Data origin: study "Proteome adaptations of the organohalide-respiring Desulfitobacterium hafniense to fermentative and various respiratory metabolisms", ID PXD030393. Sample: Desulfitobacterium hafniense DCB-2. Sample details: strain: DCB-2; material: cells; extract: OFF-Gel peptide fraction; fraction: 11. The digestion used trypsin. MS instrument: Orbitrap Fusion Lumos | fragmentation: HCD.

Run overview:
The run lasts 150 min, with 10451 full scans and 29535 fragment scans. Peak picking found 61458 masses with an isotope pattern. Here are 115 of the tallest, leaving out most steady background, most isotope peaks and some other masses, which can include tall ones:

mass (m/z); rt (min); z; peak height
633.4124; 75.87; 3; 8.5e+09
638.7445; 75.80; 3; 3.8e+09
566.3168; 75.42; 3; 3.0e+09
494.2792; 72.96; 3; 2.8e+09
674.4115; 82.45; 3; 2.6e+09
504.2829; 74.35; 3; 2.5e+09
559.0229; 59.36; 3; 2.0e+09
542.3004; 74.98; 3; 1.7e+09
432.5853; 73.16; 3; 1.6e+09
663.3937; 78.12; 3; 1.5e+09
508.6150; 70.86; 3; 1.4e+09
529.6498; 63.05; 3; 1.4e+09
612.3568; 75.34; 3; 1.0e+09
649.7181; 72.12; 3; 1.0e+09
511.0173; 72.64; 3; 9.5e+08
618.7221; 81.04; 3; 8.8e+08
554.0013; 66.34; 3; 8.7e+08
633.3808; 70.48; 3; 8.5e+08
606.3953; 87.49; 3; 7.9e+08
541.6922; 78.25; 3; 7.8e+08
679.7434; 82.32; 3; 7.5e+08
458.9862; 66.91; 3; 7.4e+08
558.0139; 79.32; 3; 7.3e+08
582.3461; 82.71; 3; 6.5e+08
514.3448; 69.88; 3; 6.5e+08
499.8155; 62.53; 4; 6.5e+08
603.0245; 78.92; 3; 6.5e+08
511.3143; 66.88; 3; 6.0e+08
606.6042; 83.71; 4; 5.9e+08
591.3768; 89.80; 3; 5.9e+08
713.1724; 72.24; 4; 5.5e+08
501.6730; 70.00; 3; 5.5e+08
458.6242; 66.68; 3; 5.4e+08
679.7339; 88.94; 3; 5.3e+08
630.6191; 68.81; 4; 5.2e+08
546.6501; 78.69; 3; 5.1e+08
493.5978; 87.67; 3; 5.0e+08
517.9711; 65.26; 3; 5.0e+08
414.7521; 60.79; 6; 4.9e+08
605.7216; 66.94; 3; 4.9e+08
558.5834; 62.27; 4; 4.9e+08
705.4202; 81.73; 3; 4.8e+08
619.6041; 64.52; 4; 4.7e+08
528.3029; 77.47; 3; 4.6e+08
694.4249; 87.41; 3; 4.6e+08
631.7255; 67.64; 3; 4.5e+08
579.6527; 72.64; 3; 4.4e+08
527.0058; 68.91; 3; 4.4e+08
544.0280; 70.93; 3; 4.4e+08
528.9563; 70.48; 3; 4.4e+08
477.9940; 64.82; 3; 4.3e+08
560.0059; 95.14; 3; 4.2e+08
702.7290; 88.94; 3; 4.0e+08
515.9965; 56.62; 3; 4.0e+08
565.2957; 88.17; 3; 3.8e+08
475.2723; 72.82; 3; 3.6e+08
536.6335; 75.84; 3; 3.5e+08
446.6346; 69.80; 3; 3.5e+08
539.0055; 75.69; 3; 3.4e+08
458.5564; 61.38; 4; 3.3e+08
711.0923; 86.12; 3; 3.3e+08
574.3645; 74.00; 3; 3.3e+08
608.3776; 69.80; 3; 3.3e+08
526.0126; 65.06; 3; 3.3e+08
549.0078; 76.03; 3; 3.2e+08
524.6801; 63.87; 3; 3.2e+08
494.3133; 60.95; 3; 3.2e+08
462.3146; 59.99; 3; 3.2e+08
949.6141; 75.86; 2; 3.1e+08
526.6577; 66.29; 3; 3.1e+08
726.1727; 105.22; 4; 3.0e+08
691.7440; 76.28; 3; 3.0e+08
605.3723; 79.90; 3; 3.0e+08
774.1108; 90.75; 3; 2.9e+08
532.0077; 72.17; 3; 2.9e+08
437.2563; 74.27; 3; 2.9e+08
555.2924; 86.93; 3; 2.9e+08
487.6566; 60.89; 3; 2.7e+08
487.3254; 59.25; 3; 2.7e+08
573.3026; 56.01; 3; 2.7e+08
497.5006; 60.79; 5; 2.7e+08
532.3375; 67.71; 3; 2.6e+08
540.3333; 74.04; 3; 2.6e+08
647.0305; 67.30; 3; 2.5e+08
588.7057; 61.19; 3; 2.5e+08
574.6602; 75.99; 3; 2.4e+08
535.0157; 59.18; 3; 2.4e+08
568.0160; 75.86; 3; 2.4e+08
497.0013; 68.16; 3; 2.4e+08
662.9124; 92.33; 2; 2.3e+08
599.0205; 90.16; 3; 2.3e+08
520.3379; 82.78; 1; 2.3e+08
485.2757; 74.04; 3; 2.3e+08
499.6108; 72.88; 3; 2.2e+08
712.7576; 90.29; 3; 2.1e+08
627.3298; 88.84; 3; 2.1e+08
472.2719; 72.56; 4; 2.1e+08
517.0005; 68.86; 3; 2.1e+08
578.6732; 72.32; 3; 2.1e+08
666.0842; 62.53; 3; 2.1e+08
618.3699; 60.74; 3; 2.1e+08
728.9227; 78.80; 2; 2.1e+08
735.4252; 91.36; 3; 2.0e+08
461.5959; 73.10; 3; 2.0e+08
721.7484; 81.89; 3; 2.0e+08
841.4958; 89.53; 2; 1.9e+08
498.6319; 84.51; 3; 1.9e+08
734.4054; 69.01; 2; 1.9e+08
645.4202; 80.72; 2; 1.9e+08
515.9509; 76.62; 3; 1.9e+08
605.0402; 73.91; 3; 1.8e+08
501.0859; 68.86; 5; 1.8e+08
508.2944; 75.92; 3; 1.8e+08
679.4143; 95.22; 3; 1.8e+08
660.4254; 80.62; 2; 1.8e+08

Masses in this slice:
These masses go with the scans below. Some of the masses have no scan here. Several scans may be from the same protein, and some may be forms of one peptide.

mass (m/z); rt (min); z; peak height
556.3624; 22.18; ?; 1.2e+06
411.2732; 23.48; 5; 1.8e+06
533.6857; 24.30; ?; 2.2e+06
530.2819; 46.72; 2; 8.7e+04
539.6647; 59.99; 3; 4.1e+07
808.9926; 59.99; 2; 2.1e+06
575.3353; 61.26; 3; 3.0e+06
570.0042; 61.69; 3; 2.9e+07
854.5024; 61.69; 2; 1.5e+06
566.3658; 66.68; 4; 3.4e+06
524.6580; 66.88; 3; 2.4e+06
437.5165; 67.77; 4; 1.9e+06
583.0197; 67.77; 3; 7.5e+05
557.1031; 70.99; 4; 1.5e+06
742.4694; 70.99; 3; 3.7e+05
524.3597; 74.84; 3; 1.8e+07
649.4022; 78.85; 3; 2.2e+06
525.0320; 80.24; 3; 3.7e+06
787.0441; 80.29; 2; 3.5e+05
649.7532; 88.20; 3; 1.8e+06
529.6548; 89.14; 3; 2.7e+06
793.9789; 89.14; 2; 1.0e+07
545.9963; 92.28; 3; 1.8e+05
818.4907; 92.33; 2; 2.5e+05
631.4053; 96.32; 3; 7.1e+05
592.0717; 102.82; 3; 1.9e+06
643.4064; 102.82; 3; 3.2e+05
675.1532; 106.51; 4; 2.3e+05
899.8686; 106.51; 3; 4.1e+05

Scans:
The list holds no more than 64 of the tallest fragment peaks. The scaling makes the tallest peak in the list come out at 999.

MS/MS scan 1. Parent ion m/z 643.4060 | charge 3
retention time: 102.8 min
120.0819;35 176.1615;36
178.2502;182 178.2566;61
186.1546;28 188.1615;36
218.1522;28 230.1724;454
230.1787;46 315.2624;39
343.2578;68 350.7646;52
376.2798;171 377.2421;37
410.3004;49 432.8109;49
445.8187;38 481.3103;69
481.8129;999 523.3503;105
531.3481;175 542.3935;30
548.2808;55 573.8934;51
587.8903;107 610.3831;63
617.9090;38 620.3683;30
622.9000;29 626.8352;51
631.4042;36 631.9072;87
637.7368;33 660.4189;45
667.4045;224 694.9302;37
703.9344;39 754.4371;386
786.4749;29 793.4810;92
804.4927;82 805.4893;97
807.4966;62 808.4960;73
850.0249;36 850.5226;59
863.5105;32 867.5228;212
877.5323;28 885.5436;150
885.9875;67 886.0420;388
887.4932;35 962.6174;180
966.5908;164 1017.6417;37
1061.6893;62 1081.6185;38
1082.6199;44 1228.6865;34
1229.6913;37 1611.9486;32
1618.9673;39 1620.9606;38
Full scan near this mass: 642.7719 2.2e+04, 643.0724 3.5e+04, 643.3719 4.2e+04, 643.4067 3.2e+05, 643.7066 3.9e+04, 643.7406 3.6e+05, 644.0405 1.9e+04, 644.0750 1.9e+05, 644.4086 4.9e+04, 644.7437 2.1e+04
Fragment ions: F immonium = 120.0819, intact tag = 230.1724, a(1)+ = 315.2624, b(1)+ = 343.2578, b(2)++ = 350.7646, y(1)+ = 376.2798, b(4)++ = 481.8129, y(2)+ = 523.3503, b(5)++ = 531.3481, b(6)++ = 587.8903, y(3)+ = 610.3831, internal K(+229.16)FD = 620.3683, b(7)++ = 631.4042, parent-NH3+++ = 637.7368, y(4)+ = 667.4045, y(5)+ = 754.4371, y(10)++ = 793.4810, y(6)+ = 867.5228, b(4)+ = 962.6174, y(7)+ = 966.5908, b(5)+ = 1061.6893, y(8)+ = 1081.6185, y(8)+ isotope = 1082.6199, y(9)+ = 1228.6865, y(9)+ isotope = 1229.6913
Match: (+229.16)-IK(+229.16)FDVLSGSFK(+229.16)
P(correct): 0.99
Source protein: CoA-substrate-specific enzyme activase (Dhaf_2933, B8FYN3)

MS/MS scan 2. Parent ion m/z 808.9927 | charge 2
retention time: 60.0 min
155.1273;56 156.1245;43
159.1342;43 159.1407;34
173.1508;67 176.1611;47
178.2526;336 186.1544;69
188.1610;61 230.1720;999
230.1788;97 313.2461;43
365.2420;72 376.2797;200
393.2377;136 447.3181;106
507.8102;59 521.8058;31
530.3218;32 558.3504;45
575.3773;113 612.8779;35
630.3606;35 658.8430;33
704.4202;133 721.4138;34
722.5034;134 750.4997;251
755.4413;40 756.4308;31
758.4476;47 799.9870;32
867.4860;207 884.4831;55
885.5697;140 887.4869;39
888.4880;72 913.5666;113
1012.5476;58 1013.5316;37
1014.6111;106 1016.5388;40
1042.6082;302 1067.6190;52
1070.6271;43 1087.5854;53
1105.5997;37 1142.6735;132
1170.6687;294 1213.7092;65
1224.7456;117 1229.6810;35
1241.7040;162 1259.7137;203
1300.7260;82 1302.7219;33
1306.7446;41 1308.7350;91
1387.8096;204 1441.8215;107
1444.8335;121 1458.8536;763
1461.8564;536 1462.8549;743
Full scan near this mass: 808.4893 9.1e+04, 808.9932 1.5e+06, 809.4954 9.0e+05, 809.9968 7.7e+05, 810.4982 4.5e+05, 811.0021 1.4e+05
Fragment ions: intact tag = 230.1720, a(1)+ = 365.2420, y(1)+ = 376.2797, b(1)+ = 393.2377, y(2)+ = 447.3181, b(4)++ = 521.8058, y(3)-NH3+ = 558.3504, y(3)+ = 575.3773, y(6)++ = 612.8779, y(4)+ = 704.4202, a(2)+ = 722.5034, b(2)+ = 750.4997, parent-H2O++ = 799.9870, y(5)+ = 867.4860, a(3)+ = 885.5697, b(3)+ = 913.5666, a(4)+ = 1014.6111, b(4)+ = 1042.6082, a(5)+ = 1142.6735, b(5)+ = 1170.6687, a(6)+ = 1213.7092, y(6)+ = 1224.7456, b(6)+ = 1241.7040
Match: (+229.16)-YK(+229.16)YEQAK(+229.16)
P(correct): 0.99
Source protein: Translation initiation factor IF-3 (infC, B8FZK0)

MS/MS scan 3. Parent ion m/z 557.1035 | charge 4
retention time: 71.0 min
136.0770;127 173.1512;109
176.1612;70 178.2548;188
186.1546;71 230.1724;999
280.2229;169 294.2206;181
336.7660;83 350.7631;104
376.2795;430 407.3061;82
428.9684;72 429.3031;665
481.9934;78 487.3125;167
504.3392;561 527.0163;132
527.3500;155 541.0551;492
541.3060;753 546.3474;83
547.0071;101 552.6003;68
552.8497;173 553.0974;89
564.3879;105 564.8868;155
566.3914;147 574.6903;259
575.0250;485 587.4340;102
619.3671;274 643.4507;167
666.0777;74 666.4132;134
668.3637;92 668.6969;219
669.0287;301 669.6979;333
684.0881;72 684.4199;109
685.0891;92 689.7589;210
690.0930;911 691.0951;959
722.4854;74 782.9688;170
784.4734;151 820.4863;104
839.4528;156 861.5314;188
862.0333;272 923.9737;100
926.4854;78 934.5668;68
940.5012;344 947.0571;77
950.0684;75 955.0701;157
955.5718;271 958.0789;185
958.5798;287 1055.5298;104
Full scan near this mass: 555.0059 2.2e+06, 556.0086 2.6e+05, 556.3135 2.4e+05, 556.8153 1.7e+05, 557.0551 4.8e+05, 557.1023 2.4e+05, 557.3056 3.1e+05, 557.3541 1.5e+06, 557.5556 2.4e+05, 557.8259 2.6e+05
Fragment ions: Y immonium = 136.0770, intact tag = 230.1724, b(1)++ = 294.2206, b(2)++ = 350.7631, y(1)+ = 376.2795, b(3)++ = 407.3061, b(5)+++ = 429.3031, b(7)+++ = 481.9934, y(2)-NH3+ = 487.3125, y(2)+ = 504.3392, parent-H2O++++ = 552.6003, parent-NH3++++ = 552.8497, parent-NH3++++ isotope = 553.0974, b(9)+++ = 574.6903, b(9)+++ isotope = 575.0250, b(1)+ = 587.4340, y(3)+ = 619.3671, b(5)++ = 643.4507, b(7)++ = 722.4854, y(5)+ = 839.4528, b(9)++ = 861.5314, b(9)++ isotope = 862.0333, y(6)+ = 940.5012, y(7)+ = 1055.5298
Match: (+229.16)-K(+229.16)LLK(+229.16)DTGYDQK(+229.16)
P(correct): 0.99
Source protein: Sulfur relay protein, TusE/DsrC/DsvC family (Dhaf_0261, B8G0R0)

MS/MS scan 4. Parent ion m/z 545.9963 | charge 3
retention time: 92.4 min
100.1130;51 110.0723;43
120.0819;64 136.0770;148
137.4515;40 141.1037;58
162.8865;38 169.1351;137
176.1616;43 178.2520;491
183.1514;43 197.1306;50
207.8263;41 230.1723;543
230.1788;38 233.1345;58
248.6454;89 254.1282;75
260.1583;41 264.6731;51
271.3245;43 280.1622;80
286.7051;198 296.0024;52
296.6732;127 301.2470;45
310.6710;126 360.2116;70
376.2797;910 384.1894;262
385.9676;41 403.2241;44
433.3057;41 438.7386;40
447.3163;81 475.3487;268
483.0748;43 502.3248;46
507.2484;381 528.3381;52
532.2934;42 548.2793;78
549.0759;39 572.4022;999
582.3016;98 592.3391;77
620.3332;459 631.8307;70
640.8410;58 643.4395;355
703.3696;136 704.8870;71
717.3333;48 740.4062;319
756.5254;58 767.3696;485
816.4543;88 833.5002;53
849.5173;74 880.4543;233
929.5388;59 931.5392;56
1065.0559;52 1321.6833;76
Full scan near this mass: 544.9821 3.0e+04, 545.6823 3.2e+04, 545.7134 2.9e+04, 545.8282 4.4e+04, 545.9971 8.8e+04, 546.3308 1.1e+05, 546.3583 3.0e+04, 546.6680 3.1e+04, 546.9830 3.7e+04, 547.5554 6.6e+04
Fragment ions: internal PV-CO = 169.1351, internal PV = 197.1306, intact tag = 230.1723, y(3)++ = 286.7051, y(1)+ = 376.2797, y(2)+ = 475.3487, b(2)+ = 507.2484, y(3)+ = 572.4022, a(3)+ = 592.3391, b(3)+ = 620.3332, y(4)+ = 643.4395, b(4)-CH4SO+ = 703.3696, y(5)+ = 756.5254, b(4)+ = 767.3696, b(5)-CH4SO+ = 816.4543, b(5)+ = 880.4543, b(6)-CH4SO+ = 929.5388
Match: (+229.16)-NM(+31.99)IM(+15.99)ILAPVK(+229.16)
P(correct): 0.90
Source protein: Translation initiation factor IF-3 (infC, B8FZK0)

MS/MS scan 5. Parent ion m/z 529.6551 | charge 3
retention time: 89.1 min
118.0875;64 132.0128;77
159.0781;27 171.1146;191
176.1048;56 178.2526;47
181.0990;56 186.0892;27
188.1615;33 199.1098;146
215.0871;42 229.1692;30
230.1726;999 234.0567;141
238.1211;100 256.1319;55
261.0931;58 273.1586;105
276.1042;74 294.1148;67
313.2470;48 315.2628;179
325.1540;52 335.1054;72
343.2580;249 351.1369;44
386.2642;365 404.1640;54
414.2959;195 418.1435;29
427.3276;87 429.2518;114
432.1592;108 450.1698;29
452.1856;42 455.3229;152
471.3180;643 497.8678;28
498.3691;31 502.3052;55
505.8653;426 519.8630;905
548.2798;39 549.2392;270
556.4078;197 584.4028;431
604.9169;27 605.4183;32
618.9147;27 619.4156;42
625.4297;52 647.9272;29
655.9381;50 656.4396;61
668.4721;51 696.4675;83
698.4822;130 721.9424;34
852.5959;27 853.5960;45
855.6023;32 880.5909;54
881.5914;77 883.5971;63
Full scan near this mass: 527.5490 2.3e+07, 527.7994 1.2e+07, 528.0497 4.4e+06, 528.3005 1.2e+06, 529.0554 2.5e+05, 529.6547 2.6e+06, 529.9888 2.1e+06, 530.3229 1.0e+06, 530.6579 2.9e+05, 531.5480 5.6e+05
Fragment ions: nothing assigned
Match: unknown

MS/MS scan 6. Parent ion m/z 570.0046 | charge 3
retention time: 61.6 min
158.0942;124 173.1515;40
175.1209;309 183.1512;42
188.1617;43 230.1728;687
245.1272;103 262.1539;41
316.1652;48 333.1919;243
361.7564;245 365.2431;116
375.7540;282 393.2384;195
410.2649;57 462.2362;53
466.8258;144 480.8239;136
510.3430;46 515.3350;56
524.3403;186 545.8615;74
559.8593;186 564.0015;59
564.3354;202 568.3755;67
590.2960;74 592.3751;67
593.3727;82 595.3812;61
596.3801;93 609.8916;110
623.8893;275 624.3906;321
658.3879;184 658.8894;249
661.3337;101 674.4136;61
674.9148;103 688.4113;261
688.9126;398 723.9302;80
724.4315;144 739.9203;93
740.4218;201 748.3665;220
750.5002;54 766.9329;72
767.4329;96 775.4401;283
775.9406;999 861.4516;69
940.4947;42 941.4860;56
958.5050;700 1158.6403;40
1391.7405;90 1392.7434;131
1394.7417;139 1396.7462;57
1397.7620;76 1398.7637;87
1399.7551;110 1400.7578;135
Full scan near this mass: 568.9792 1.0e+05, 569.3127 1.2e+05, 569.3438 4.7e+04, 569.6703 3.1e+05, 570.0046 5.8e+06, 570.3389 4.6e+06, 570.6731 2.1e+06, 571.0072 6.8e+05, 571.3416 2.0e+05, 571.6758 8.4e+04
Fragment ions: y(1)-NH3+ = 158.0942, y(1)+ = 175.1209, intact tag = 230.1728, y(2)-NH3+ = 245.1272, y(2)+ = 262.1539, y(3)-NH3+ = 316.1652, y(3)+ = 333.1919, a(1)+ = 365.2431, b(2)++ = 375.7540, b(1)+ = 393.2384, y(4)+ = 462.2362, b(4)++ = 480.8239, b(5)-H2O++ = 515.3350, b(5)++ = 524.3403, b(6)++ = 559.8593, parent-H2O+++ = 564.0015, y(5)+ = 590.2960, b(7)++ = 623.8893, b(7)++ isotope = 624.3906, y(10)++ = 658.3879, y(10)++ isotope = 658.8894, y(6)+ = 661.3337, b(8)++ = 688.4113, b(8)++ isotope = 688.9126, b(9)++ = 723.9302, y(7)+ = 748.3665, b(2)+ = 750.5002, y(8)+ = 861.4516, y(9)-H2O+ = 940.4947, y(9)-NH3+ = 941.4860, y(9)+ = 958.5050
Match: (+229.16)-YK(+229.16)PLSAQEASR
P(correct): 0.99
Source protein: CoA-substrate-specific enzyme activase (Dhaf_2933, B8FYN3)

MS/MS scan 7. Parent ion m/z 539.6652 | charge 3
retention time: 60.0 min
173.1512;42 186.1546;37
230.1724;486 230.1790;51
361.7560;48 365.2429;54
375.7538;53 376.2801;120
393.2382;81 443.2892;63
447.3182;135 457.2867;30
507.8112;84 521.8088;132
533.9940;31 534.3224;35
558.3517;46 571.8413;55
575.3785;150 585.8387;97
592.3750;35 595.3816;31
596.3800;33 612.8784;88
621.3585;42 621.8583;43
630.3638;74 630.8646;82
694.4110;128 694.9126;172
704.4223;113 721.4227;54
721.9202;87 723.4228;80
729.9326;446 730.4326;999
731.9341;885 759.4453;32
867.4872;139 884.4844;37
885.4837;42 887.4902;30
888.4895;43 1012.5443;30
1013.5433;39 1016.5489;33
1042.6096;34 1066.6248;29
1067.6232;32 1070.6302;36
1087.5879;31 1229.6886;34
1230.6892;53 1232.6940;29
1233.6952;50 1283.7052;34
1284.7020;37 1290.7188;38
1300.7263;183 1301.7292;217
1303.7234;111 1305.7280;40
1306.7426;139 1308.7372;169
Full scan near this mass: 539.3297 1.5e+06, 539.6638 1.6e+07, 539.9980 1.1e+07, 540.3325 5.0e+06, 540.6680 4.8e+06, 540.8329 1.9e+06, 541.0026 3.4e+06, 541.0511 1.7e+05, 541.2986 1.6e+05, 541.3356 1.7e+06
Same neutral mass as scan 2, at another charge and at about the same time. Shared peaks include scan 2's b(4)+, b(4)++, y(1)+, y(2)+, y(3)+, y(4)+, y(5)+ and y(6)++.
Fragment ions: intact tag = 230.1724, a(1)+ = 365.2429, b(2)++ = 375.7538, y(1)+ = 376.2801, b(1)+ = 393.2382, y(2)+ = 447.3182, b(3)++ = 457.2867, b(4)++ = 521.8088, parent-NH3+++ = 533.9940, y(3)-NH3+ = 558.3517, y(3)+ = 575.3785, b(5)++ = 585.8387, y(6)++ = 612.8784, b(6)++ = 621.3585, b(6)++ isotope = 621.8583, y(4)+ = 704.4223, y(5)+ = 867.4872, b(4)+ = 1042.6096
Match: (+229.16)-YK(+229.16)YEQAK(+229.16)
P(correct): 0.99
Source protein: Translation initiation factor IF-3 (infC, B8FZK0)

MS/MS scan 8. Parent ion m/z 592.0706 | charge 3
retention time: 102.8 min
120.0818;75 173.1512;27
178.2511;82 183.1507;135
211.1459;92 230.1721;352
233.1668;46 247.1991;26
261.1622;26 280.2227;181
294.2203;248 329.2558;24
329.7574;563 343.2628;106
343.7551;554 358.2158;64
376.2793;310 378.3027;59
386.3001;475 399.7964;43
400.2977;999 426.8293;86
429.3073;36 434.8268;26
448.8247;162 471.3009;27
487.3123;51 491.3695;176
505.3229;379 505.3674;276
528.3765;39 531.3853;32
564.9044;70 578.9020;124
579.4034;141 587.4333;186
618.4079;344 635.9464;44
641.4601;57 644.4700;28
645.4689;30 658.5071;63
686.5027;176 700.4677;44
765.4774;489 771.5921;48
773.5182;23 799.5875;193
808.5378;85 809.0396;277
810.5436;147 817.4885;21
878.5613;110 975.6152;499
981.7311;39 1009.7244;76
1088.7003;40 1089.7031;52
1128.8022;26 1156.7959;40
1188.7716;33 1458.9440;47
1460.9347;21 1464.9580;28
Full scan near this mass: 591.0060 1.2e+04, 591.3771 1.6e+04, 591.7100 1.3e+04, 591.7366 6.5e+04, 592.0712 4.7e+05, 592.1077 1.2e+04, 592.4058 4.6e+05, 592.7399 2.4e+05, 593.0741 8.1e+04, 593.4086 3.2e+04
Fragment ions: F immonium = 120.0818, internal LP-CO = 183.1507, internal LP = 211.1459, intact tag = 230.1721, internal IF-CO = 233.1668, internal IF = 261.1622, b(1)++ = 294.2203, b(2)++ = 343.7551, internal PIF = 358.2158, y(1)+ = 376.2793, b(3)++ = 400.2977, b(4)++ = 448.8247, internal LPIF = 471.3009, y(2)-H2O+ = 487.3123, y(2)+ = 505.3229, b(5)++ = 505.3674, b(6)++ = 578.9020, b(6)++ isotope = 579.4034, b(1)+ = 587.4333, y(3)+ = 618.4079, a(2)+ = 658.5071, b(2)+ = 686.5027, y(4)+ = 765.4774, a(3)+ = 771.5921, b(3)+ = 799.5875, y(5)+ = 878.5613, y(6)+ = 975.6152, a(5)+ = 981.7311, b(5)+ = 1009.7244, y(7)+ = 1088.7003, y(7)+ isotope = 1089.7031, a(6)+ = 1128.8022, b(6)+ = 1156.7959
Match: (+229.16)-K(+229.16)VLPIFLEK(+229.16)
P(correct): 0.99
Source protein: Short-chain dehydrogenase/reductase SDR (Dhaf_2647, B8FW61)

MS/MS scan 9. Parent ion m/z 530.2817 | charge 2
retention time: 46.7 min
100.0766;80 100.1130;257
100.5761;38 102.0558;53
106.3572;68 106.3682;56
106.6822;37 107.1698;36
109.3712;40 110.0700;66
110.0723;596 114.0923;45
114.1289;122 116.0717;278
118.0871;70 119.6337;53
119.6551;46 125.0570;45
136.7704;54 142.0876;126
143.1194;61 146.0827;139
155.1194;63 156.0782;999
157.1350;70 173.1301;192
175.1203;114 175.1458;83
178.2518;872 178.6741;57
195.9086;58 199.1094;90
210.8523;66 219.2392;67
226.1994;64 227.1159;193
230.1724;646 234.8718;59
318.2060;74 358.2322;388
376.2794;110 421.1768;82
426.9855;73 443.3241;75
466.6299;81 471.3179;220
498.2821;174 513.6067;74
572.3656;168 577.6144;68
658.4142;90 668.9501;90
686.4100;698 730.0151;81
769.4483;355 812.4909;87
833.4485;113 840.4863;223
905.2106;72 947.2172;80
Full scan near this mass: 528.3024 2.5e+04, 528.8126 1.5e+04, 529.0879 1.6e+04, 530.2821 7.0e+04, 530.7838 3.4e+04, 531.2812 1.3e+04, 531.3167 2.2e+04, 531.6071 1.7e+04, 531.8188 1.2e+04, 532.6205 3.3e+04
Fragment ions: H immonium = 110.0723, y(1)+ = 156.0782, y(2)+ = 227.1159, intact tag = 230.1724, b(1)+ = 358.2322, a(2)+ = 443.3241, b(2)+ = 471.3179, parent-CH4SO++ = 498.2821, b(3)+ = 572.3656, a(4)+ = 658.4142, b(4)+ = 686.4100, b(5)-CH4SO+ = 769.4483, b(5)+ = 833.4485, b(6)-CH4SO+ = 840.4863
Match: (+229.16)-QLTNM(+15.99)AH
P(correct): 0.99
Source protein: Glycoside hydrolase family 18 (Dhaf_4489, B8FWJ2)

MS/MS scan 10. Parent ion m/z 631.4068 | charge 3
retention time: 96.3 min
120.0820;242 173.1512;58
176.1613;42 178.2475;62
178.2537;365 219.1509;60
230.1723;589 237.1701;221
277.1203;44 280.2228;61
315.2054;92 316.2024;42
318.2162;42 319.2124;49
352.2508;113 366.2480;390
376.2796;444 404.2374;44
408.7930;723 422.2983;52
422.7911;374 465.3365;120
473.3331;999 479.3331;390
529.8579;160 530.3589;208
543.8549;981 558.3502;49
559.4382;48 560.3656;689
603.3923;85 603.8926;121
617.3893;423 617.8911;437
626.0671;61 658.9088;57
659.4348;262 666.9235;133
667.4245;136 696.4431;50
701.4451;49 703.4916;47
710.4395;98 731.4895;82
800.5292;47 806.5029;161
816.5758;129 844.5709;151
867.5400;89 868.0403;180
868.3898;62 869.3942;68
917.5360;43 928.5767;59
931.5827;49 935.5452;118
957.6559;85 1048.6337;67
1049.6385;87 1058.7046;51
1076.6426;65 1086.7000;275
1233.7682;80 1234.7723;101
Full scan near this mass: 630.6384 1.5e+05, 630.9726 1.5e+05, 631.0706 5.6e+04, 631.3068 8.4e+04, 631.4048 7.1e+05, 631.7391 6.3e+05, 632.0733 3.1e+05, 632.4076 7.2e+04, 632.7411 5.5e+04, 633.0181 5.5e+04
Fragment ions: F immonium = 120.0820, intact tag = 230.1723, y(2)++ = 237.1701, internal EF = 277.1203, b(3)++ = 366.2480, y(1)+ = 376.2796, b(4)++ = 422.7911, y(2)+ = 473.3331, b(5)++ = 479.3331, b(6)++ = 543.8549, a(1)+ = 559.4382, y(3)+ = 560.3656, b(7)++ = 617.3893, b(7)++ isotope = 617.8911, y(4)+ = 659.4348, b(8)++ = 666.9235, b(8)++ isotope = 667.4245, a(3)+ = 703.4916, b(9)++ = 710.4395, b(3)+ = 731.4895, y(5)+ = 806.5029, a(4)+ = 816.5758, b(4)+ = 844.5709, y(6)-H2O+ = 917.5360, y(6)+ = 935.5452, b(5)+ = 957.6559, y(7)+ = 1048.6337, y(7)+ isotope = 1049.6385, a(6)+ = 1058.7046, b(6)+ = 1086.7000, b(7)+ = 1233.7682, b(7)+ isotope = 1234.7723
Match: (+229.16)-K(+229.16)GSILEFVSPK(+229.16)
P(correct): 0.99
Source protein: DNA polymerase III subunit delta (Dhaf_4316, B8FUQ1)

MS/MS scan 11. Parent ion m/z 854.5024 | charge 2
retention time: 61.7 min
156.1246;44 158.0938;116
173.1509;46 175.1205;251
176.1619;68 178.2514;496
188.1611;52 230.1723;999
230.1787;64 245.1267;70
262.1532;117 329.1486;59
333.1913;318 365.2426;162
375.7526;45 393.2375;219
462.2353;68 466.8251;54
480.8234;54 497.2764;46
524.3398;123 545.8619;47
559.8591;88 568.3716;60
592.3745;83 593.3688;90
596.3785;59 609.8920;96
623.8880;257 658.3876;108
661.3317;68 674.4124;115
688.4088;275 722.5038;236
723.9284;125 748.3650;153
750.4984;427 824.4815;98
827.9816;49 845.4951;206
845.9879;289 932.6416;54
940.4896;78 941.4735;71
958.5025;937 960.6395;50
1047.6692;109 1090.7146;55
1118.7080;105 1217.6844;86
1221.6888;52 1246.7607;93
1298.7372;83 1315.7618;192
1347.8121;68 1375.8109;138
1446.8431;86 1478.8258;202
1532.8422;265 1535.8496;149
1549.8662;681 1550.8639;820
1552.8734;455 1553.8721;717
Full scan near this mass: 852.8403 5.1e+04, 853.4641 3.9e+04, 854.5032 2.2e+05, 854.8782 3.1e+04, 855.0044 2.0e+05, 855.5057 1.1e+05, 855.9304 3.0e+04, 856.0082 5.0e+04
Same neutral mass as scan 6, at another charge and at about the same time. Recurring here: scan 6's y(1)+, y(2)+, y(3)+, y(4)+, y(6)+, y(7)+, y(9)+ and y(10)++.
Fragment ions: y(1)-NH3+ = 158.0938, y(1)+ = 175.1205, intact tag = 230.1723, y(2)-NH3+ = 245.1267, y(2)+ = 262.1532, internal AQE = 329.1486, y(3)+ = 333.1913, a(1)+ = 365.2426, b(1)+ = 393.2375, y(4)+ = 462.2353, internal PLSAQ = 497.2764, b(5)++ = 524.3398, b(6)++ = 559.8591, b(7)++ = 623.8880, y(10)++ = 658.3876, y(6)+ = 661.3317, b(8)++ = 688.4088, a(2)+ = 722.5038, b(9)++ = 723.9284, y(7)+ = 748.3650, b(2)+ = 750.4984, parent-H2O++ = 845.4951, parent-NH3++ = 845.9879, a(4)+ = 932.6416, y(9)-H2O+ = 940.4896, y(9)-NH3+ = 941.4735, y(9)+ = 958.5025, b(4)+ = 960.6395, b(5)+ = 1047.6692, a(6)+ = 1090.7146, b(6)+ = 1118.7080, b(7)+ = 1246.7607, y(10)-NH3+ = 1298.7372, y(10)+ = 1315.7618, a(8)+ = 1347.8121, b(8)+ = 1375.8109, b(9)+ = 1446.8431
Match: (+229.16)-YK(+229.16)PLSAQEASR
P(correct): 0.99
Source protein: CoA-substrate-specific enzyme activase (Dhaf_2933, B8FYN3)

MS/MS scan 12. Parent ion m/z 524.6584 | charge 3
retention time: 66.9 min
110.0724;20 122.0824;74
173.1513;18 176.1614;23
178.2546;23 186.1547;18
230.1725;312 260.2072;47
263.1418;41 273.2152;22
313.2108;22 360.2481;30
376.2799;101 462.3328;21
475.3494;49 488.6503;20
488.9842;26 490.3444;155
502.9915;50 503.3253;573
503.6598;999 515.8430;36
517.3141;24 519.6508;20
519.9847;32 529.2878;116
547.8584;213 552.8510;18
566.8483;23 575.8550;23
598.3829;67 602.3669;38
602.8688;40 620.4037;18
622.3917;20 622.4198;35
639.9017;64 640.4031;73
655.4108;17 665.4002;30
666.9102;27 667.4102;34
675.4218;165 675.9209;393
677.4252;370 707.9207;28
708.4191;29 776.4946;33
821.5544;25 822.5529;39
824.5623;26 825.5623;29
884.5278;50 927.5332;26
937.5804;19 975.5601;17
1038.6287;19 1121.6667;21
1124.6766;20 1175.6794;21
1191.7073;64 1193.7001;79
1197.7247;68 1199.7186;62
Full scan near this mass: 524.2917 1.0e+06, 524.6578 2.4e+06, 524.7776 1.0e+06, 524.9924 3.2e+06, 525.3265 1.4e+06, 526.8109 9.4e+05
Fragment ions: intact tag = 230.1725, y(1)+ = 376.2799, y(2)+ = 475.3494, y(4)++ = 490.3444, parent-CH4SO+++ = 503.3253, parent-CH4SO+++ isotope = 503.6598, b(3)-CH4SO+ = 529.2878, y(5)++ = 547.8584, y(6)++ = 598.3829, y(3)+ = 622.4198
Match: (+229.16)-M(+15.99)TDK(+229.16)FVK(+229.16)
P(correct): 0.90
Source protein: Ribosome-recycling factor (frr, B8FRG2)

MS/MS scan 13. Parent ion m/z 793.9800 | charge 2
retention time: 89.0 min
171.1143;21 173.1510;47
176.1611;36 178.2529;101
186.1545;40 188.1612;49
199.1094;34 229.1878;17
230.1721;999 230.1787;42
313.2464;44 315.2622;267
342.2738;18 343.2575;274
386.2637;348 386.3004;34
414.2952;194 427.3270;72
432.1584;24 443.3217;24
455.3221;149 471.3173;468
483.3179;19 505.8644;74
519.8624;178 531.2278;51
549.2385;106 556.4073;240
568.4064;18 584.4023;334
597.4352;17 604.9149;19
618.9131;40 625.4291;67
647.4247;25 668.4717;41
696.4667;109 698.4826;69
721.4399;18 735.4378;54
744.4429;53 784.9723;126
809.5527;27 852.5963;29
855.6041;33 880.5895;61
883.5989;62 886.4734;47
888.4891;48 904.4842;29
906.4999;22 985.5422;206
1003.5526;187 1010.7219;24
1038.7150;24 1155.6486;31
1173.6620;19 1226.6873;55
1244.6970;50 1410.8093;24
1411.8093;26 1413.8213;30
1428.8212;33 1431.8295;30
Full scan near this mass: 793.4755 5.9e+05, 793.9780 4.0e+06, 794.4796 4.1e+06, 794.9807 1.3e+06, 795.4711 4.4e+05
Fragment ions: internal GL = 171.1143, intact tag = 230.1721, a(1)+ = 315.2622, b(1)+ = 343.2575, a(2)+ = 386.3004, b(2)+ = 414.2952, internal PK(+229.16)-CO = 427.3270, internal P(+15.99)TGC(+57.02) = 432.1584, a(3)+ = 443.3217, internal PK(+229.16) = 455.3221, b(3)+ = 471.3173, b(6)++ = 519.8624, y(5)-H2O+ = 531.2278, y(5)+ = 549.2385, a(4)+ = 556.4073, internal LPK(+229.16) = 568.4064, b(4)+ = 584.4023, internal GLPK(+229.16) = 625.4291, b(10)++ = 735.4378, parent-H2O++ = 784.9723, internal PK(+229.16)P(+15.99)TGC(+57.02) = 886.4734, y(6)-H2O+ = 888.4891, y(6)+ = 906.4999, y(7)-H2O+ = 985.5422, y(7)+ = 1003.5526, a(6)+ = 1010.7219, b(6)+ = 1038.7150, y(9)-H2O+ = 1155.6486, y(9)+ = 1173.6620, y(10)-H2O+ = 1226.6873, y(10)+ = 1244.6970
Match: (+229.16)-IAGLPK(+229.16)P(+15.99)TGC(+57.02)V
P(correct): 0.50
Source protein: Sulfur relay protein, TusE/DsrC/DsvC family (Dhaf_0261, B8G0R0), if the peptide is right

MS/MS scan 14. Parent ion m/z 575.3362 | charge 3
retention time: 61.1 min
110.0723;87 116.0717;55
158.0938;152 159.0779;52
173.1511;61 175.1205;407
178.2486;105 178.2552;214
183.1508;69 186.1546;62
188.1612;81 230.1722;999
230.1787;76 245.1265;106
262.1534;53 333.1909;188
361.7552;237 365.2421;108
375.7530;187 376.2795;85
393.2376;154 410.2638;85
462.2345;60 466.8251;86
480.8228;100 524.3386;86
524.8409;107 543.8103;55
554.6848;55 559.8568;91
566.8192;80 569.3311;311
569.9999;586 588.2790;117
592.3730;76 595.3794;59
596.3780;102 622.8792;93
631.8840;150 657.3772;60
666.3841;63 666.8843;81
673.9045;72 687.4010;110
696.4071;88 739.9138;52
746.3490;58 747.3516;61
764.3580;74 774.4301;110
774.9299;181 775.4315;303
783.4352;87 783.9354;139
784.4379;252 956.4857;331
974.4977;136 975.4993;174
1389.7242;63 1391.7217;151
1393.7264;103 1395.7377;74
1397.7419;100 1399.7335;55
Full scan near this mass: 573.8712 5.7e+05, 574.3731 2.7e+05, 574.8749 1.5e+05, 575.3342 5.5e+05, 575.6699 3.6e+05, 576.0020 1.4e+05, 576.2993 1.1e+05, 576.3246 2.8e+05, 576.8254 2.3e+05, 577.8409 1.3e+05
Fragment ions: nothing assigned
Match: no confident match

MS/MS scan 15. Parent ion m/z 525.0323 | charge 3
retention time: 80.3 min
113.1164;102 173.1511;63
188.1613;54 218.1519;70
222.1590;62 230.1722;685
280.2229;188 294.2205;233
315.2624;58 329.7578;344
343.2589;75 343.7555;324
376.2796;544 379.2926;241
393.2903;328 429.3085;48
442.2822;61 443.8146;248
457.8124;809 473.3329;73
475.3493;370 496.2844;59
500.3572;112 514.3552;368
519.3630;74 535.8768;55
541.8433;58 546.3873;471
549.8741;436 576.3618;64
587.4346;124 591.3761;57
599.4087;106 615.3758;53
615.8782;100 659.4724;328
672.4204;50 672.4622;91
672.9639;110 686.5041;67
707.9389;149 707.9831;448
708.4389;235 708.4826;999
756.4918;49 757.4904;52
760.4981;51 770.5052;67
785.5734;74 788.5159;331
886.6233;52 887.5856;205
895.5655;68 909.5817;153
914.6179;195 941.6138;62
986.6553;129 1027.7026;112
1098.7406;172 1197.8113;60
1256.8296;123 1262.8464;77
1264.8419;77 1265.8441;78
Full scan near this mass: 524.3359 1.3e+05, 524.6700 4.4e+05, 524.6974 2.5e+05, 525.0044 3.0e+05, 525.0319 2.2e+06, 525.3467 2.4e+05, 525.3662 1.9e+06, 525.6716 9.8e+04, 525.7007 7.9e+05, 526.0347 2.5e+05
Fragment ions: intact tag = 230.1722, b(1)++ = 294.2205, b(2)++ = 343.7555, y(1)+ = 376.2796, b(3)++ = 393.2903, b(4)++ = 457.8124, y(2)+ = 475.3493, b(5)++ = 514.3552, y(3)+ = 546.3873, b(6)++ = 549.8741, b(1)+ = 587.4346, b(7)++ = 599.4087, y(4)+ = 659.4724, b(2)+ = 686.5041, y(5)-H2O+ = 770.5052, b(3)+ = 785.5734, y(5)+ = 788.5159, a(4)+ = 886.6233, y(6)+ = 887.5856, b(4)+ = 914.6179, y(7)+ = 986.6553, b(5)+ = 1027.7026, b(6)+ = 1098.7406, b(7)+ = 1197.8113
Match: (+229.16)-K(+229.16)VVELAVK(+229.16)
P(correct): 0.99
Source protein: Aspartyl/glutamyl-tRNA(Asn/Gln) amidotransferase subunit B (gatB, B8FXM2)

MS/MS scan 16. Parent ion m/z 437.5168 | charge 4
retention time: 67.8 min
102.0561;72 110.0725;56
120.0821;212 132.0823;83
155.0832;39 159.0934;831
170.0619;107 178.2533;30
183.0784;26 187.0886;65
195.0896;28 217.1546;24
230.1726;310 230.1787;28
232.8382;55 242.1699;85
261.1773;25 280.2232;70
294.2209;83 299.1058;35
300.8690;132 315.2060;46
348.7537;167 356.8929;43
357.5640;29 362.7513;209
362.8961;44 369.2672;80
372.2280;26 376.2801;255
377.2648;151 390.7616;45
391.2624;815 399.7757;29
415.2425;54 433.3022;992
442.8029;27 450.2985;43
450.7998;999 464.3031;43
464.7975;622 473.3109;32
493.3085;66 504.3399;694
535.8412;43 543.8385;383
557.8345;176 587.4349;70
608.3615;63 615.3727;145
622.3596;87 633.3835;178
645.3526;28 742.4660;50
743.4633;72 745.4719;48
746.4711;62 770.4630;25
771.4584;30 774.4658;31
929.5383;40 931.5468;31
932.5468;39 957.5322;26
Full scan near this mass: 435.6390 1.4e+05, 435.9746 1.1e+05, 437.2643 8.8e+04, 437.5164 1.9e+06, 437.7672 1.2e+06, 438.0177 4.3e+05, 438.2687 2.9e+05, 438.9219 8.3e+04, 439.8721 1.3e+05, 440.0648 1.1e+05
Fragment ions: E immonium = 102.0561, H immonium = 110.0725, F immonium = 120.0821, W immonium = 159.0934, internal HG = 195.0896, y(2)++ = 217.1546, intact tag = 230.1726, b(2)+++ = 242.1699, b(3)+++ = 261.1773, b(1)++ = 294.2209, b(2)++ = 362.7513, b(5)+++ = 372.2280, y(1)+ = 376.2801, b(3)++ = 391.2624, b(6)+++ = 415.2425, y(2)+ = 433.3022, b(4)++ = 464.7975, y(3)+ = 504.3399, b(5)++ = 557.8345, b(1)+ = 587.4349, y(4)-H2O+ = 615.3727, b(6)++ = 622.3596, y(4)+ = 633.3835
Match: (+229.16)-K(+229.16)HGFWEAGK(+229.16)
P(correct): 0.99
Source protein: GCN5-related N-acetyltransferase (Dhaf_3022, B8FZY4)

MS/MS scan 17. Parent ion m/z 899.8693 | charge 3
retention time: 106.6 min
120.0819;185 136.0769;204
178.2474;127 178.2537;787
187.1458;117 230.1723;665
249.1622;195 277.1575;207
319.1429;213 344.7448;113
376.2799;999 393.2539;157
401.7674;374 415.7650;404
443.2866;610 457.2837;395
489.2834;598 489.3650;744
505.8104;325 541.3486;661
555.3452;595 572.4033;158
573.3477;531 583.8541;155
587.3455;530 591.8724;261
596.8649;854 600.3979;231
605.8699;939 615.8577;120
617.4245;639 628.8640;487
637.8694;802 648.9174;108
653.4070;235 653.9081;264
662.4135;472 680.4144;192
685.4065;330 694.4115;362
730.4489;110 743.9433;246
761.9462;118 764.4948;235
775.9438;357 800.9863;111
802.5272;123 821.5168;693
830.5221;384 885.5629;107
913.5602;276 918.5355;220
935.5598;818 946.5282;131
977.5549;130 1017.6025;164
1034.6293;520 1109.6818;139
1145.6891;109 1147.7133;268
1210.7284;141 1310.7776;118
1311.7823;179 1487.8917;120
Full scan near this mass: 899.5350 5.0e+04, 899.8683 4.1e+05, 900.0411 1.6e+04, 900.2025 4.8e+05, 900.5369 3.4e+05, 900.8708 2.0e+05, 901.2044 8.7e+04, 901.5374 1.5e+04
Fragment ions: F immonium = 120.0819, Y immonium = 136.0769, intact tag = 230.1723, internal IY-CO = 249.1622, internal IY = 277.1575, internal NGF = 319.1429, y(1)+ = 376.2799, b(3)++ = 415.7650, b(4)++ = 489.2834, y(2)+ = 489.3650, b(6)++ = 587.3455, y(3)-NH3+ = 600.3979, y(3)+ = 617.4245, b(7)-H2O++ = 628.8640, b(7)++ = 637.8694, b(8)-H2O++ = 685.4065, b(8)++ = 694.4115, y(4)+ = 764.4948, b(9)++ = 775.9438, a(3)+ = 802.5272, y(5)+ = 821.5168, b(3)+ = 830.5221, b(4)-CH4SO+ = 913.5602, y(6)-NH3+ = 918.5355, y(6)+ = 935.5598, b(4)+ = 977.5549, y(7)-NH3+ = 1017.6025, y(7)+ = 1034.6293, b(6)-CH4SO+ = 1109.6818, y(8)+ = 1147.7133, b(7)-CH4SO+ = 1210.7284, y(9)+ = 1310.7776, y(9)+ isotope = 1311.7823
Match: (+229.16)-K(+229.16)ENM(+15.99)PVTIYLVNGFQLK(+229.16)
P(correct): 0.99
Source protein: RNA-binding protein Hfq (hfq, B8FWE3)

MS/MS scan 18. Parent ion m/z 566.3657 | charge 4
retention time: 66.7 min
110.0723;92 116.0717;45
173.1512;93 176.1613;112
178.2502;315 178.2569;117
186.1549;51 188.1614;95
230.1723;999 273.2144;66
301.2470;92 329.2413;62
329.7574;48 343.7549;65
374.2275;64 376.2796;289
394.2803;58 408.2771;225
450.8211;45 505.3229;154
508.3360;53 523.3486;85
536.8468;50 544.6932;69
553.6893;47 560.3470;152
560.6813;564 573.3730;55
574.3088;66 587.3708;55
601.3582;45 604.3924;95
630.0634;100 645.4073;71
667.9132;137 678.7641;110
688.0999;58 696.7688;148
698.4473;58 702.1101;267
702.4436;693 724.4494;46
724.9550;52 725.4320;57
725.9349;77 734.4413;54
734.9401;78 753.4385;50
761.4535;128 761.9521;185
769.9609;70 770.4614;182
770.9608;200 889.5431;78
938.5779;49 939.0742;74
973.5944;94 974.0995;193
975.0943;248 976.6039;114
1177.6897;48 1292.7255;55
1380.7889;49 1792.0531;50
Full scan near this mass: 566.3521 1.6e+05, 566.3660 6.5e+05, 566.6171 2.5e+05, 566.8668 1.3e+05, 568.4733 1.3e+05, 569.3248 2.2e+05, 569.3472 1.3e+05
Fragment ions: intact tag = 230.1723, a(1)+ = 301.2470, b(1)+ = 329.2413, b(2)++ = 343.7549, y(1)+ = 376.2796, b(3)++ = 408.2771, y(2)+ = 505.3229, b(5)++ = 508.3360, b(6)++ = 536.8468, b(9)+++ = 553.6893, b(7)++ = 587.3708, y(3)+ = 604.3924, y(11)+++ = 645.4073, y(8)++ = 667.9132, y(9)++ = 724.4494, y(9)++ isotope = 724.9550
Match: (+229.16)-VK(+229.16)EISGTQK(+229.16)VEK(+229.16)
P(correct): 0.99
Source protein: Thioredoxin-disulfide reductase (Dhaf_2475, B8FU89)

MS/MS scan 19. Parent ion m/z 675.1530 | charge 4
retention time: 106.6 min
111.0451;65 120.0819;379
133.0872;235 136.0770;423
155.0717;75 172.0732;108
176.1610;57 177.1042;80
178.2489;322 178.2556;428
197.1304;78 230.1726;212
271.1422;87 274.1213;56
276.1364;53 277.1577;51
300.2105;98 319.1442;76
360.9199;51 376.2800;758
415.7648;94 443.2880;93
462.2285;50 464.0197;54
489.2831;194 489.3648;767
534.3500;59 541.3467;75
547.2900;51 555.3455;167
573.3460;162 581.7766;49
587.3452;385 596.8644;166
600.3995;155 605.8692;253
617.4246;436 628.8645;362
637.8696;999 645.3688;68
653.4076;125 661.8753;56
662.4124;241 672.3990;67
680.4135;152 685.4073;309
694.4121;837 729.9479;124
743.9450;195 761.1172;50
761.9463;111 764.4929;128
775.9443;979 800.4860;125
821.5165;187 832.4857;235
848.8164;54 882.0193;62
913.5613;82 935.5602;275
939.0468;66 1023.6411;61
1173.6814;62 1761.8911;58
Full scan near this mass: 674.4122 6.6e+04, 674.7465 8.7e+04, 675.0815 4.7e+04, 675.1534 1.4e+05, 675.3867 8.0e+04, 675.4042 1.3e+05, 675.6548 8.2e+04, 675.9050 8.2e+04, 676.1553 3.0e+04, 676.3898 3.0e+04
Same neutral mass as scan 17, at another charge and at about the same time. Recurring here: scan 17's b(8)++, b(9)++, y(1)+, y(2)+, y(3)+, y(4)+, y(5)+ and y(6)+.
Fragment ions: F immonium = 120.0819, Y immonium = 136.0770, internal NG = 172.0732, internal PV = 197.1304, intact tag = 230.1726, internal VNG = 271.1422, internal FQ = 276.1364, internal IY = 277.1577, internal NGF = 319.1442, y(1)+ = 376.2800, b(3)++ = 415.7648, b(4)++ = 489.2831, y(2)+ = 489.3648, b(6)++ = 587.3452, y(3)-NH3+ = 600.3995, y(3)+ = 617.4246, b(7)-H2O++ = 628.8645, b(7)++ = 637.8696, b(8)-H2O++ = 685.4073, b(8)++ = 694.4121, y(4)+ = 764.4929, b(9)++ = 775.9443, y(5)+ = 821.5165, b(10)++ = 832.4857, b(11)++ = 882.0193, b(4)-CH4SO+ = 913.5613, y(6)+ = 935.5602, b(12)++ = 939.0468, b(6)+ = 1173.6814
Match: (+229.16)-K(+229.16)ENM(+15.99)PVTIYLVNGFQLK(+229.16)
P(correct): 0.99
Source protein: RNA-binding protein Hfq (hfq, B8FWE3)

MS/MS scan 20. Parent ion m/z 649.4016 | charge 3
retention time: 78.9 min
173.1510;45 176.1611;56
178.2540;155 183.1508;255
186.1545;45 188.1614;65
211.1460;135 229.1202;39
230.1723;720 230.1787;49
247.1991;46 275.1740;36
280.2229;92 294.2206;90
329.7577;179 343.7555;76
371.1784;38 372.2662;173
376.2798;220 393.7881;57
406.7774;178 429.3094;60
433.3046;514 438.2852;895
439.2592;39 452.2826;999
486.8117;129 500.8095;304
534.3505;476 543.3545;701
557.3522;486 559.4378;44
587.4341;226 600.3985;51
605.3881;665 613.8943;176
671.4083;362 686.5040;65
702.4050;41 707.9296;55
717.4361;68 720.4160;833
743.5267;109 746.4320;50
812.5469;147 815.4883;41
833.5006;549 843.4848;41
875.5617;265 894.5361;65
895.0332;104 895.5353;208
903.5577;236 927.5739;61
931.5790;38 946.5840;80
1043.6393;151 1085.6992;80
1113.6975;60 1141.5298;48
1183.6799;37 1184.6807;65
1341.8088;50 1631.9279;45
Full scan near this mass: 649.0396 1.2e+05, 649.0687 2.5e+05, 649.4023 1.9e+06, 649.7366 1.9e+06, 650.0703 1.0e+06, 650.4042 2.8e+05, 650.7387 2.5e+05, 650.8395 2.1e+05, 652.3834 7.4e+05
Fragment ions: internal PI-CO = 183.1508, internal PI = 211.1460, internal ID = 229.1202, intact tag = 230.1723, b(1)++ = 294.2206, b(2)++ = 343.7555, internal C(+57.02)PI = 371.1784, b(3)++ = 372.2662, y(1)+ = 376.2798, y(2)+ = 433.3046, internal PIID = 439.2592, b(4)++ = 452.2826, b(5)++ = 500.8095, y(3)+ = 534.3505, b(6)++ = 557.3522, a(1)+ = 559.4378, b(1)+ = 587.4341, y(4)+ = 605.3881, b(7)++ = 613.8943, b(8)++ = 671.4083, b(2)+ = 686.5040, y(5)-H2O+ = 702.4050, y(5)+ = 720.4160, b(3)+ = 743.5267, y(6)-H2O+ = 815.4883, y(6)+ = 833.5006, a(4)+ = 875.5617, b(4)+ = 903.5577, y(7)+ = 946.5840, y(8)+ = 1043.6393, a(6)+ = 1085.6992, b(6)+ = 1113.6975, b(8)+ = 1341.8088
Match: (+229.16)-K(+229.16)VGC(+57.02)PIIDATGK(+229.16)
P(correct): 0.99
Source protein: Putative pyruvate, phosphate dikinase regulatory protein (Dhaf_4252, B8FUI8) (or a close relative)

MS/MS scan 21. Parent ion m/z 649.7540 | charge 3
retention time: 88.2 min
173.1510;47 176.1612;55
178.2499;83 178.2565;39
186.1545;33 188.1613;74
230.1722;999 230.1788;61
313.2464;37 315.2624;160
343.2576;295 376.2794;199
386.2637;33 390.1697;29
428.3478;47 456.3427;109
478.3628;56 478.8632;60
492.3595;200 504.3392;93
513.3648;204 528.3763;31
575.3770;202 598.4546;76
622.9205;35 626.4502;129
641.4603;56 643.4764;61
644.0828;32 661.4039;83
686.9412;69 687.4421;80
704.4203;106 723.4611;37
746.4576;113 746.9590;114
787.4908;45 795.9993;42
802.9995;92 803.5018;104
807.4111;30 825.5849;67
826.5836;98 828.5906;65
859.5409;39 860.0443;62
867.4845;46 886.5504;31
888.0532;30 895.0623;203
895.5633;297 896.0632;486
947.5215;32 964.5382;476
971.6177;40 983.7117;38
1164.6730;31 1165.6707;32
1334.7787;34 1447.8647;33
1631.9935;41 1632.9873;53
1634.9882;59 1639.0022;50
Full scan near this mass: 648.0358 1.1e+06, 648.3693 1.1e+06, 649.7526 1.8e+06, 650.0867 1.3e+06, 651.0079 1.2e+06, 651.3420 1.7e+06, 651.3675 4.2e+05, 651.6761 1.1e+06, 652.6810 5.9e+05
Fragment ions: intact tag = 230.1722, a(1)+ = 315.2624, b(1)+ = 343.2576, y(1)+ = 376.2794, internal PYE = 390.1697, a(2)+ = 428.3478, b(2)+ = 456.3427, b(5)++ = 492.3595, y(2)+ = 504.3392, b(3)+ = 513.3648, internal GIK(+229.16) = 528.3763, y(3)+ = 575.3770, a(4)+ = 598.4546, b(4)+ = 626.4502, internal LGIK(+229.16) = 641.4603, parent-NH3+++ = 644.0828, y(7)++ = 661.4039, b(8)++ = 686.9412, b(8)++ isotope = 687.4421, y(4)+ = 704.4203, y(9)++ = 746.4576, y(9)++ isotope = 746.9590, y(10)++ = 802.9995, y(10)++ isotope = 803.5018, y(5)+ = 867.4845, y(6)-NH3+ = 947.5215, y(6)+ = 964.5382, b(5)+ = 983.7117
Match: (+229.16)-LLGIK(+229.16)PYEAQK(+229.16)
P(correct): 0.99
Source protein: DNA polymerase III subunit delta (Dhaf_4316, B8FUQ1)

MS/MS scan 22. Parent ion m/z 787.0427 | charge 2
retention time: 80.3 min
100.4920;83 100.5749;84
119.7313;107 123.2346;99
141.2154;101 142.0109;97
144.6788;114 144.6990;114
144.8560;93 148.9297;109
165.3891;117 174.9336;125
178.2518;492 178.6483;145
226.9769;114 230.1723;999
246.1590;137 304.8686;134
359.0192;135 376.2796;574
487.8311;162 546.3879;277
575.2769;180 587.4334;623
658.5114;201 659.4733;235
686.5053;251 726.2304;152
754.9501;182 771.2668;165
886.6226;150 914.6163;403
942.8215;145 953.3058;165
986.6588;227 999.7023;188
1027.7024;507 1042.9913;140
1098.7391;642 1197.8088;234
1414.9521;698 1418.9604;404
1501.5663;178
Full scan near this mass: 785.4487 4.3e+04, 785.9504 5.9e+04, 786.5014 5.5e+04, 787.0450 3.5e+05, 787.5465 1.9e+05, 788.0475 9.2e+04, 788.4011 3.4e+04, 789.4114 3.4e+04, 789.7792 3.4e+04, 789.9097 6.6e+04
The same neutral mass as scan 15, in a different charge state and at about the same time. The peaks in common include scan 15's b(4)+, b(5)+, b(6)+, b(7)+, y(1)+, y(3)+, y(4)+ and y(7)+.
Fragment ions: intact tag = 230.1723, y(1)+ = 376.2796, y(3)+ = 546.3879, b(1)+ = 587.4334, a(2)+ = 658.5114, y(4)+ = 659.4733, b(2)+ = 686.5053, a(4)+ = 886.6226, b(4)+ = 914.6163, y(7)+ = 986.6588, a(5)+ = 999.7023, b(5)+ = 1027.7024, b(6)+ = 1098.7391, b(7)+ = 1197.8088
Match: (+229.16)-K(+229.16)VVELAVK(+229.16)
P(correct): 0.98
Source protein: Aspartyl/glutamyl-tRNA(Asn/Gln) amidotransferase subunit B (gatB, B8FXM2)

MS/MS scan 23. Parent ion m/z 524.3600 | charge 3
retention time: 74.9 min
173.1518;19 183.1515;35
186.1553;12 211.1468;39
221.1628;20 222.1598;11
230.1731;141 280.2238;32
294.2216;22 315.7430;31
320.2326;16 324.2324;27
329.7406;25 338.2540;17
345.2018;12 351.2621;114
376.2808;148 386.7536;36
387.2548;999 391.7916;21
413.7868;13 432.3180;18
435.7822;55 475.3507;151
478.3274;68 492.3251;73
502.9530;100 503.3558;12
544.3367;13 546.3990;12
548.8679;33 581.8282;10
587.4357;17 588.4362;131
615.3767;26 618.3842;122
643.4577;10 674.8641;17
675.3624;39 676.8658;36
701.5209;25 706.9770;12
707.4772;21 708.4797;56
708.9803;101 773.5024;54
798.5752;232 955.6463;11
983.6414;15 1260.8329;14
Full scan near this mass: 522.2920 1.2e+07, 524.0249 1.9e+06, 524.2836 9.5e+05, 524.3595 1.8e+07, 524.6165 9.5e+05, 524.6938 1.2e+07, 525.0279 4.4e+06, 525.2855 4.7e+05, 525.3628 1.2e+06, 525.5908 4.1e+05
Fragment ions: internal PI-CO = 183.1515, internal PI = 211.1468, intact tag = 230.1731, b(1)++ = 294.2216, internal PII = 324.2324, b(2)++ = 329.7406, y(4)++ = 351.2621, y(1)+ = 376.2808, b(3)++ = 387.2548, b(4)++ = 435.7822, y(2)+ = 475.3507, b(5)++ = 492.3251, b(6)++ = 548.8679, b(1)+ = 587.4357, y(3)+ = 588.4362, y(4)+ = 701.5209, b(3)+ = 773.5024, y(5)+ = 798.5752, a(5)+ = 955.6463, b(5)+ = 983.6414
Match: (+229.16)-K(+229.16)ADPIIVK(+229.16)
P(correct): 0.99
Source protein: TRAP dicarboxylate transporter, DctP subunit (Dhaf_1067, B8FZQ3)

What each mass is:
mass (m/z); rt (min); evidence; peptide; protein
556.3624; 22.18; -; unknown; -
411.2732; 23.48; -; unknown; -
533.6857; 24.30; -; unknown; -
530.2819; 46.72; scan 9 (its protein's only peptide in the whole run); (+229.16)-QLTNM(+15.99)AH; Glycoside hydrolase family 18 (B8FWJ2) (rests on one peptide)
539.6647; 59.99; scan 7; (+229.16)-YK(+229.16)YEQAK(+229.16); infC
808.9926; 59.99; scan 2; (+229.16)-YK(+229.16)YEQAK(+229.16); infC
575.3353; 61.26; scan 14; unknown; -
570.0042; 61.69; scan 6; (+229.16)-YK(+229.16)PLSAQEASR; CoA-substrate-specific enzyme activase (B8FYN3)
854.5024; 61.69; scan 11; (+229.16)-YK(+229.16)PLSAQEASR; CoA-substrate-specific enzyme activase (B8FYN3)
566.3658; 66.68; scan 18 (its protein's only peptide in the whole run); (+229.16)-VK(+229.16)EISGTQK(+229.16)VEK(+229.16); Thioredoxin-disulfide reductase (B8FU89) (rests on one peptide)
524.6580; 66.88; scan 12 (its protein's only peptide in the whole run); (+229.16)-M(+15.99)TDK(+229.16)FVK(+229.16); frr (rests on one peptide)
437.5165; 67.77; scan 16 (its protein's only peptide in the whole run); (+229.16)-K(+229.16)HGFWEAGK(+229.16); GCN5-related N-acetyltransferase (B8FZY4) (rests on one peptide)
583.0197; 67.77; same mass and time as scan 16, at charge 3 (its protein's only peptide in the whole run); (+229.16)-K(+229.16)HGFWEAGK(+229.16); GCN5-related N-acetyltransferase (B8FZY4) (rests on one peptide)
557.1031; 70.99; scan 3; (+229.16)-K(+229.16)LLK(+229.16)DTGYDQK(+229.16); Sulfur relay protein, TusE/DsrC/DsvC family (B8G0R0)
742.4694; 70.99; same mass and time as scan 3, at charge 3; (+229.16)-K(+229.16)LLK(+229.16)DTGYDQK(+229.16); Sulfur relay protein, TusE/DsrC/DsvC family (B8G0R0)
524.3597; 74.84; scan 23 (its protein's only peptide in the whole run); (+229.16)-K(+229.16)ADPIIVK(+229.16); TRAP dicarboxylate transporter, DctP subunit (B8FZQ3) (rests on one peptide)
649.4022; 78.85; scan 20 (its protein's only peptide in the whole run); (+229.16)-K(+229.16)VGC(+57.02)PIIDATGK(+229.16); Dhaf_4252 (or a close relative) (rests on one peptide)
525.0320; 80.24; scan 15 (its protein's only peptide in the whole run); (+229.16)-K(+229.16)VVELAVK(+229.16); gatB (rests on one peptide)
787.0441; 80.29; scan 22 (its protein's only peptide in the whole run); (+229.16)-K(+229.16)VVELAVK(+229.16); gatB (rests on one peptide)
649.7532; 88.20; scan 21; (+229.16)-LLGIK(+229.16)PYEAQK(+229.16); DNA polymerase III subunit delta (B8FUQ1)
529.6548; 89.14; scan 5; unknown; -
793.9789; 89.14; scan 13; (+229.16)-IAGLPK(+229.16)P(+15.99)TGC(+57.02)V (uncertain); Sulfur relay protein, TusE/DsrC/DsvC family (B8G0R0), if the peptide is right
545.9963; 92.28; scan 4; (+229.16)-NM(+31.99)IM(+15.99)ILAPVK(+229.16); infC
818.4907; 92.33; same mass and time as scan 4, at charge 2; (+229.16)-NM(+31.99)IM(+15.99)ILAPVK(+229.16); infC
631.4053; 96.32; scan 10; (+229.16)-K(+229.16)GSILEFVSPK(+229.16); DNA polymerase III subunit delta (B8FUQ1)
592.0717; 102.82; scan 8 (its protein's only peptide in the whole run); (+229.16)-K(+229.16)VLPIFLEK(+229.16); Short-chain dehydrogenase/reductase SDR (B8FW61) (rests on one peptide)
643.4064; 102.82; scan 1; (+229.16)-IK(+229.16)FDVLSGSFK(+229.16); CoA-substrate-specific enzyme activase (B8FYN3)
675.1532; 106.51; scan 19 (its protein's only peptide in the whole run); (+229.16)-K(+229.16)ENM(+15.99)PVTIYLVNGFQLK(+229.16); hfq (rests on one peptide)
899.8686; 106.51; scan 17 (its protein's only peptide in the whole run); (+229.16)-K(+229.16)ENM(+15.99)PVTIYLVNGFQLK(+229.16); hfq (rests on one peptide)

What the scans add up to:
- Scans 1, 6 and 11: 2 peptides of CoA-substrate-specific enzyme activase (Dhaf_2933, B8FYN3). These scans cover residues 659-669 and 1265-1275 of its 1415 residues.
- Scans 2, 4 and 7: 2 peptides of Translation initiation factor IF-3 (infC, B8FZK0). These scans cover residues 92-98 and 187-196 of its 198 residues.
- Scans 10 and 21: 2 peptides of DNA polymerase III subunit delta (Dhaf_4316, B8FUQ1). These scans cover residues 131-141 and 274-284 of its 332 residues.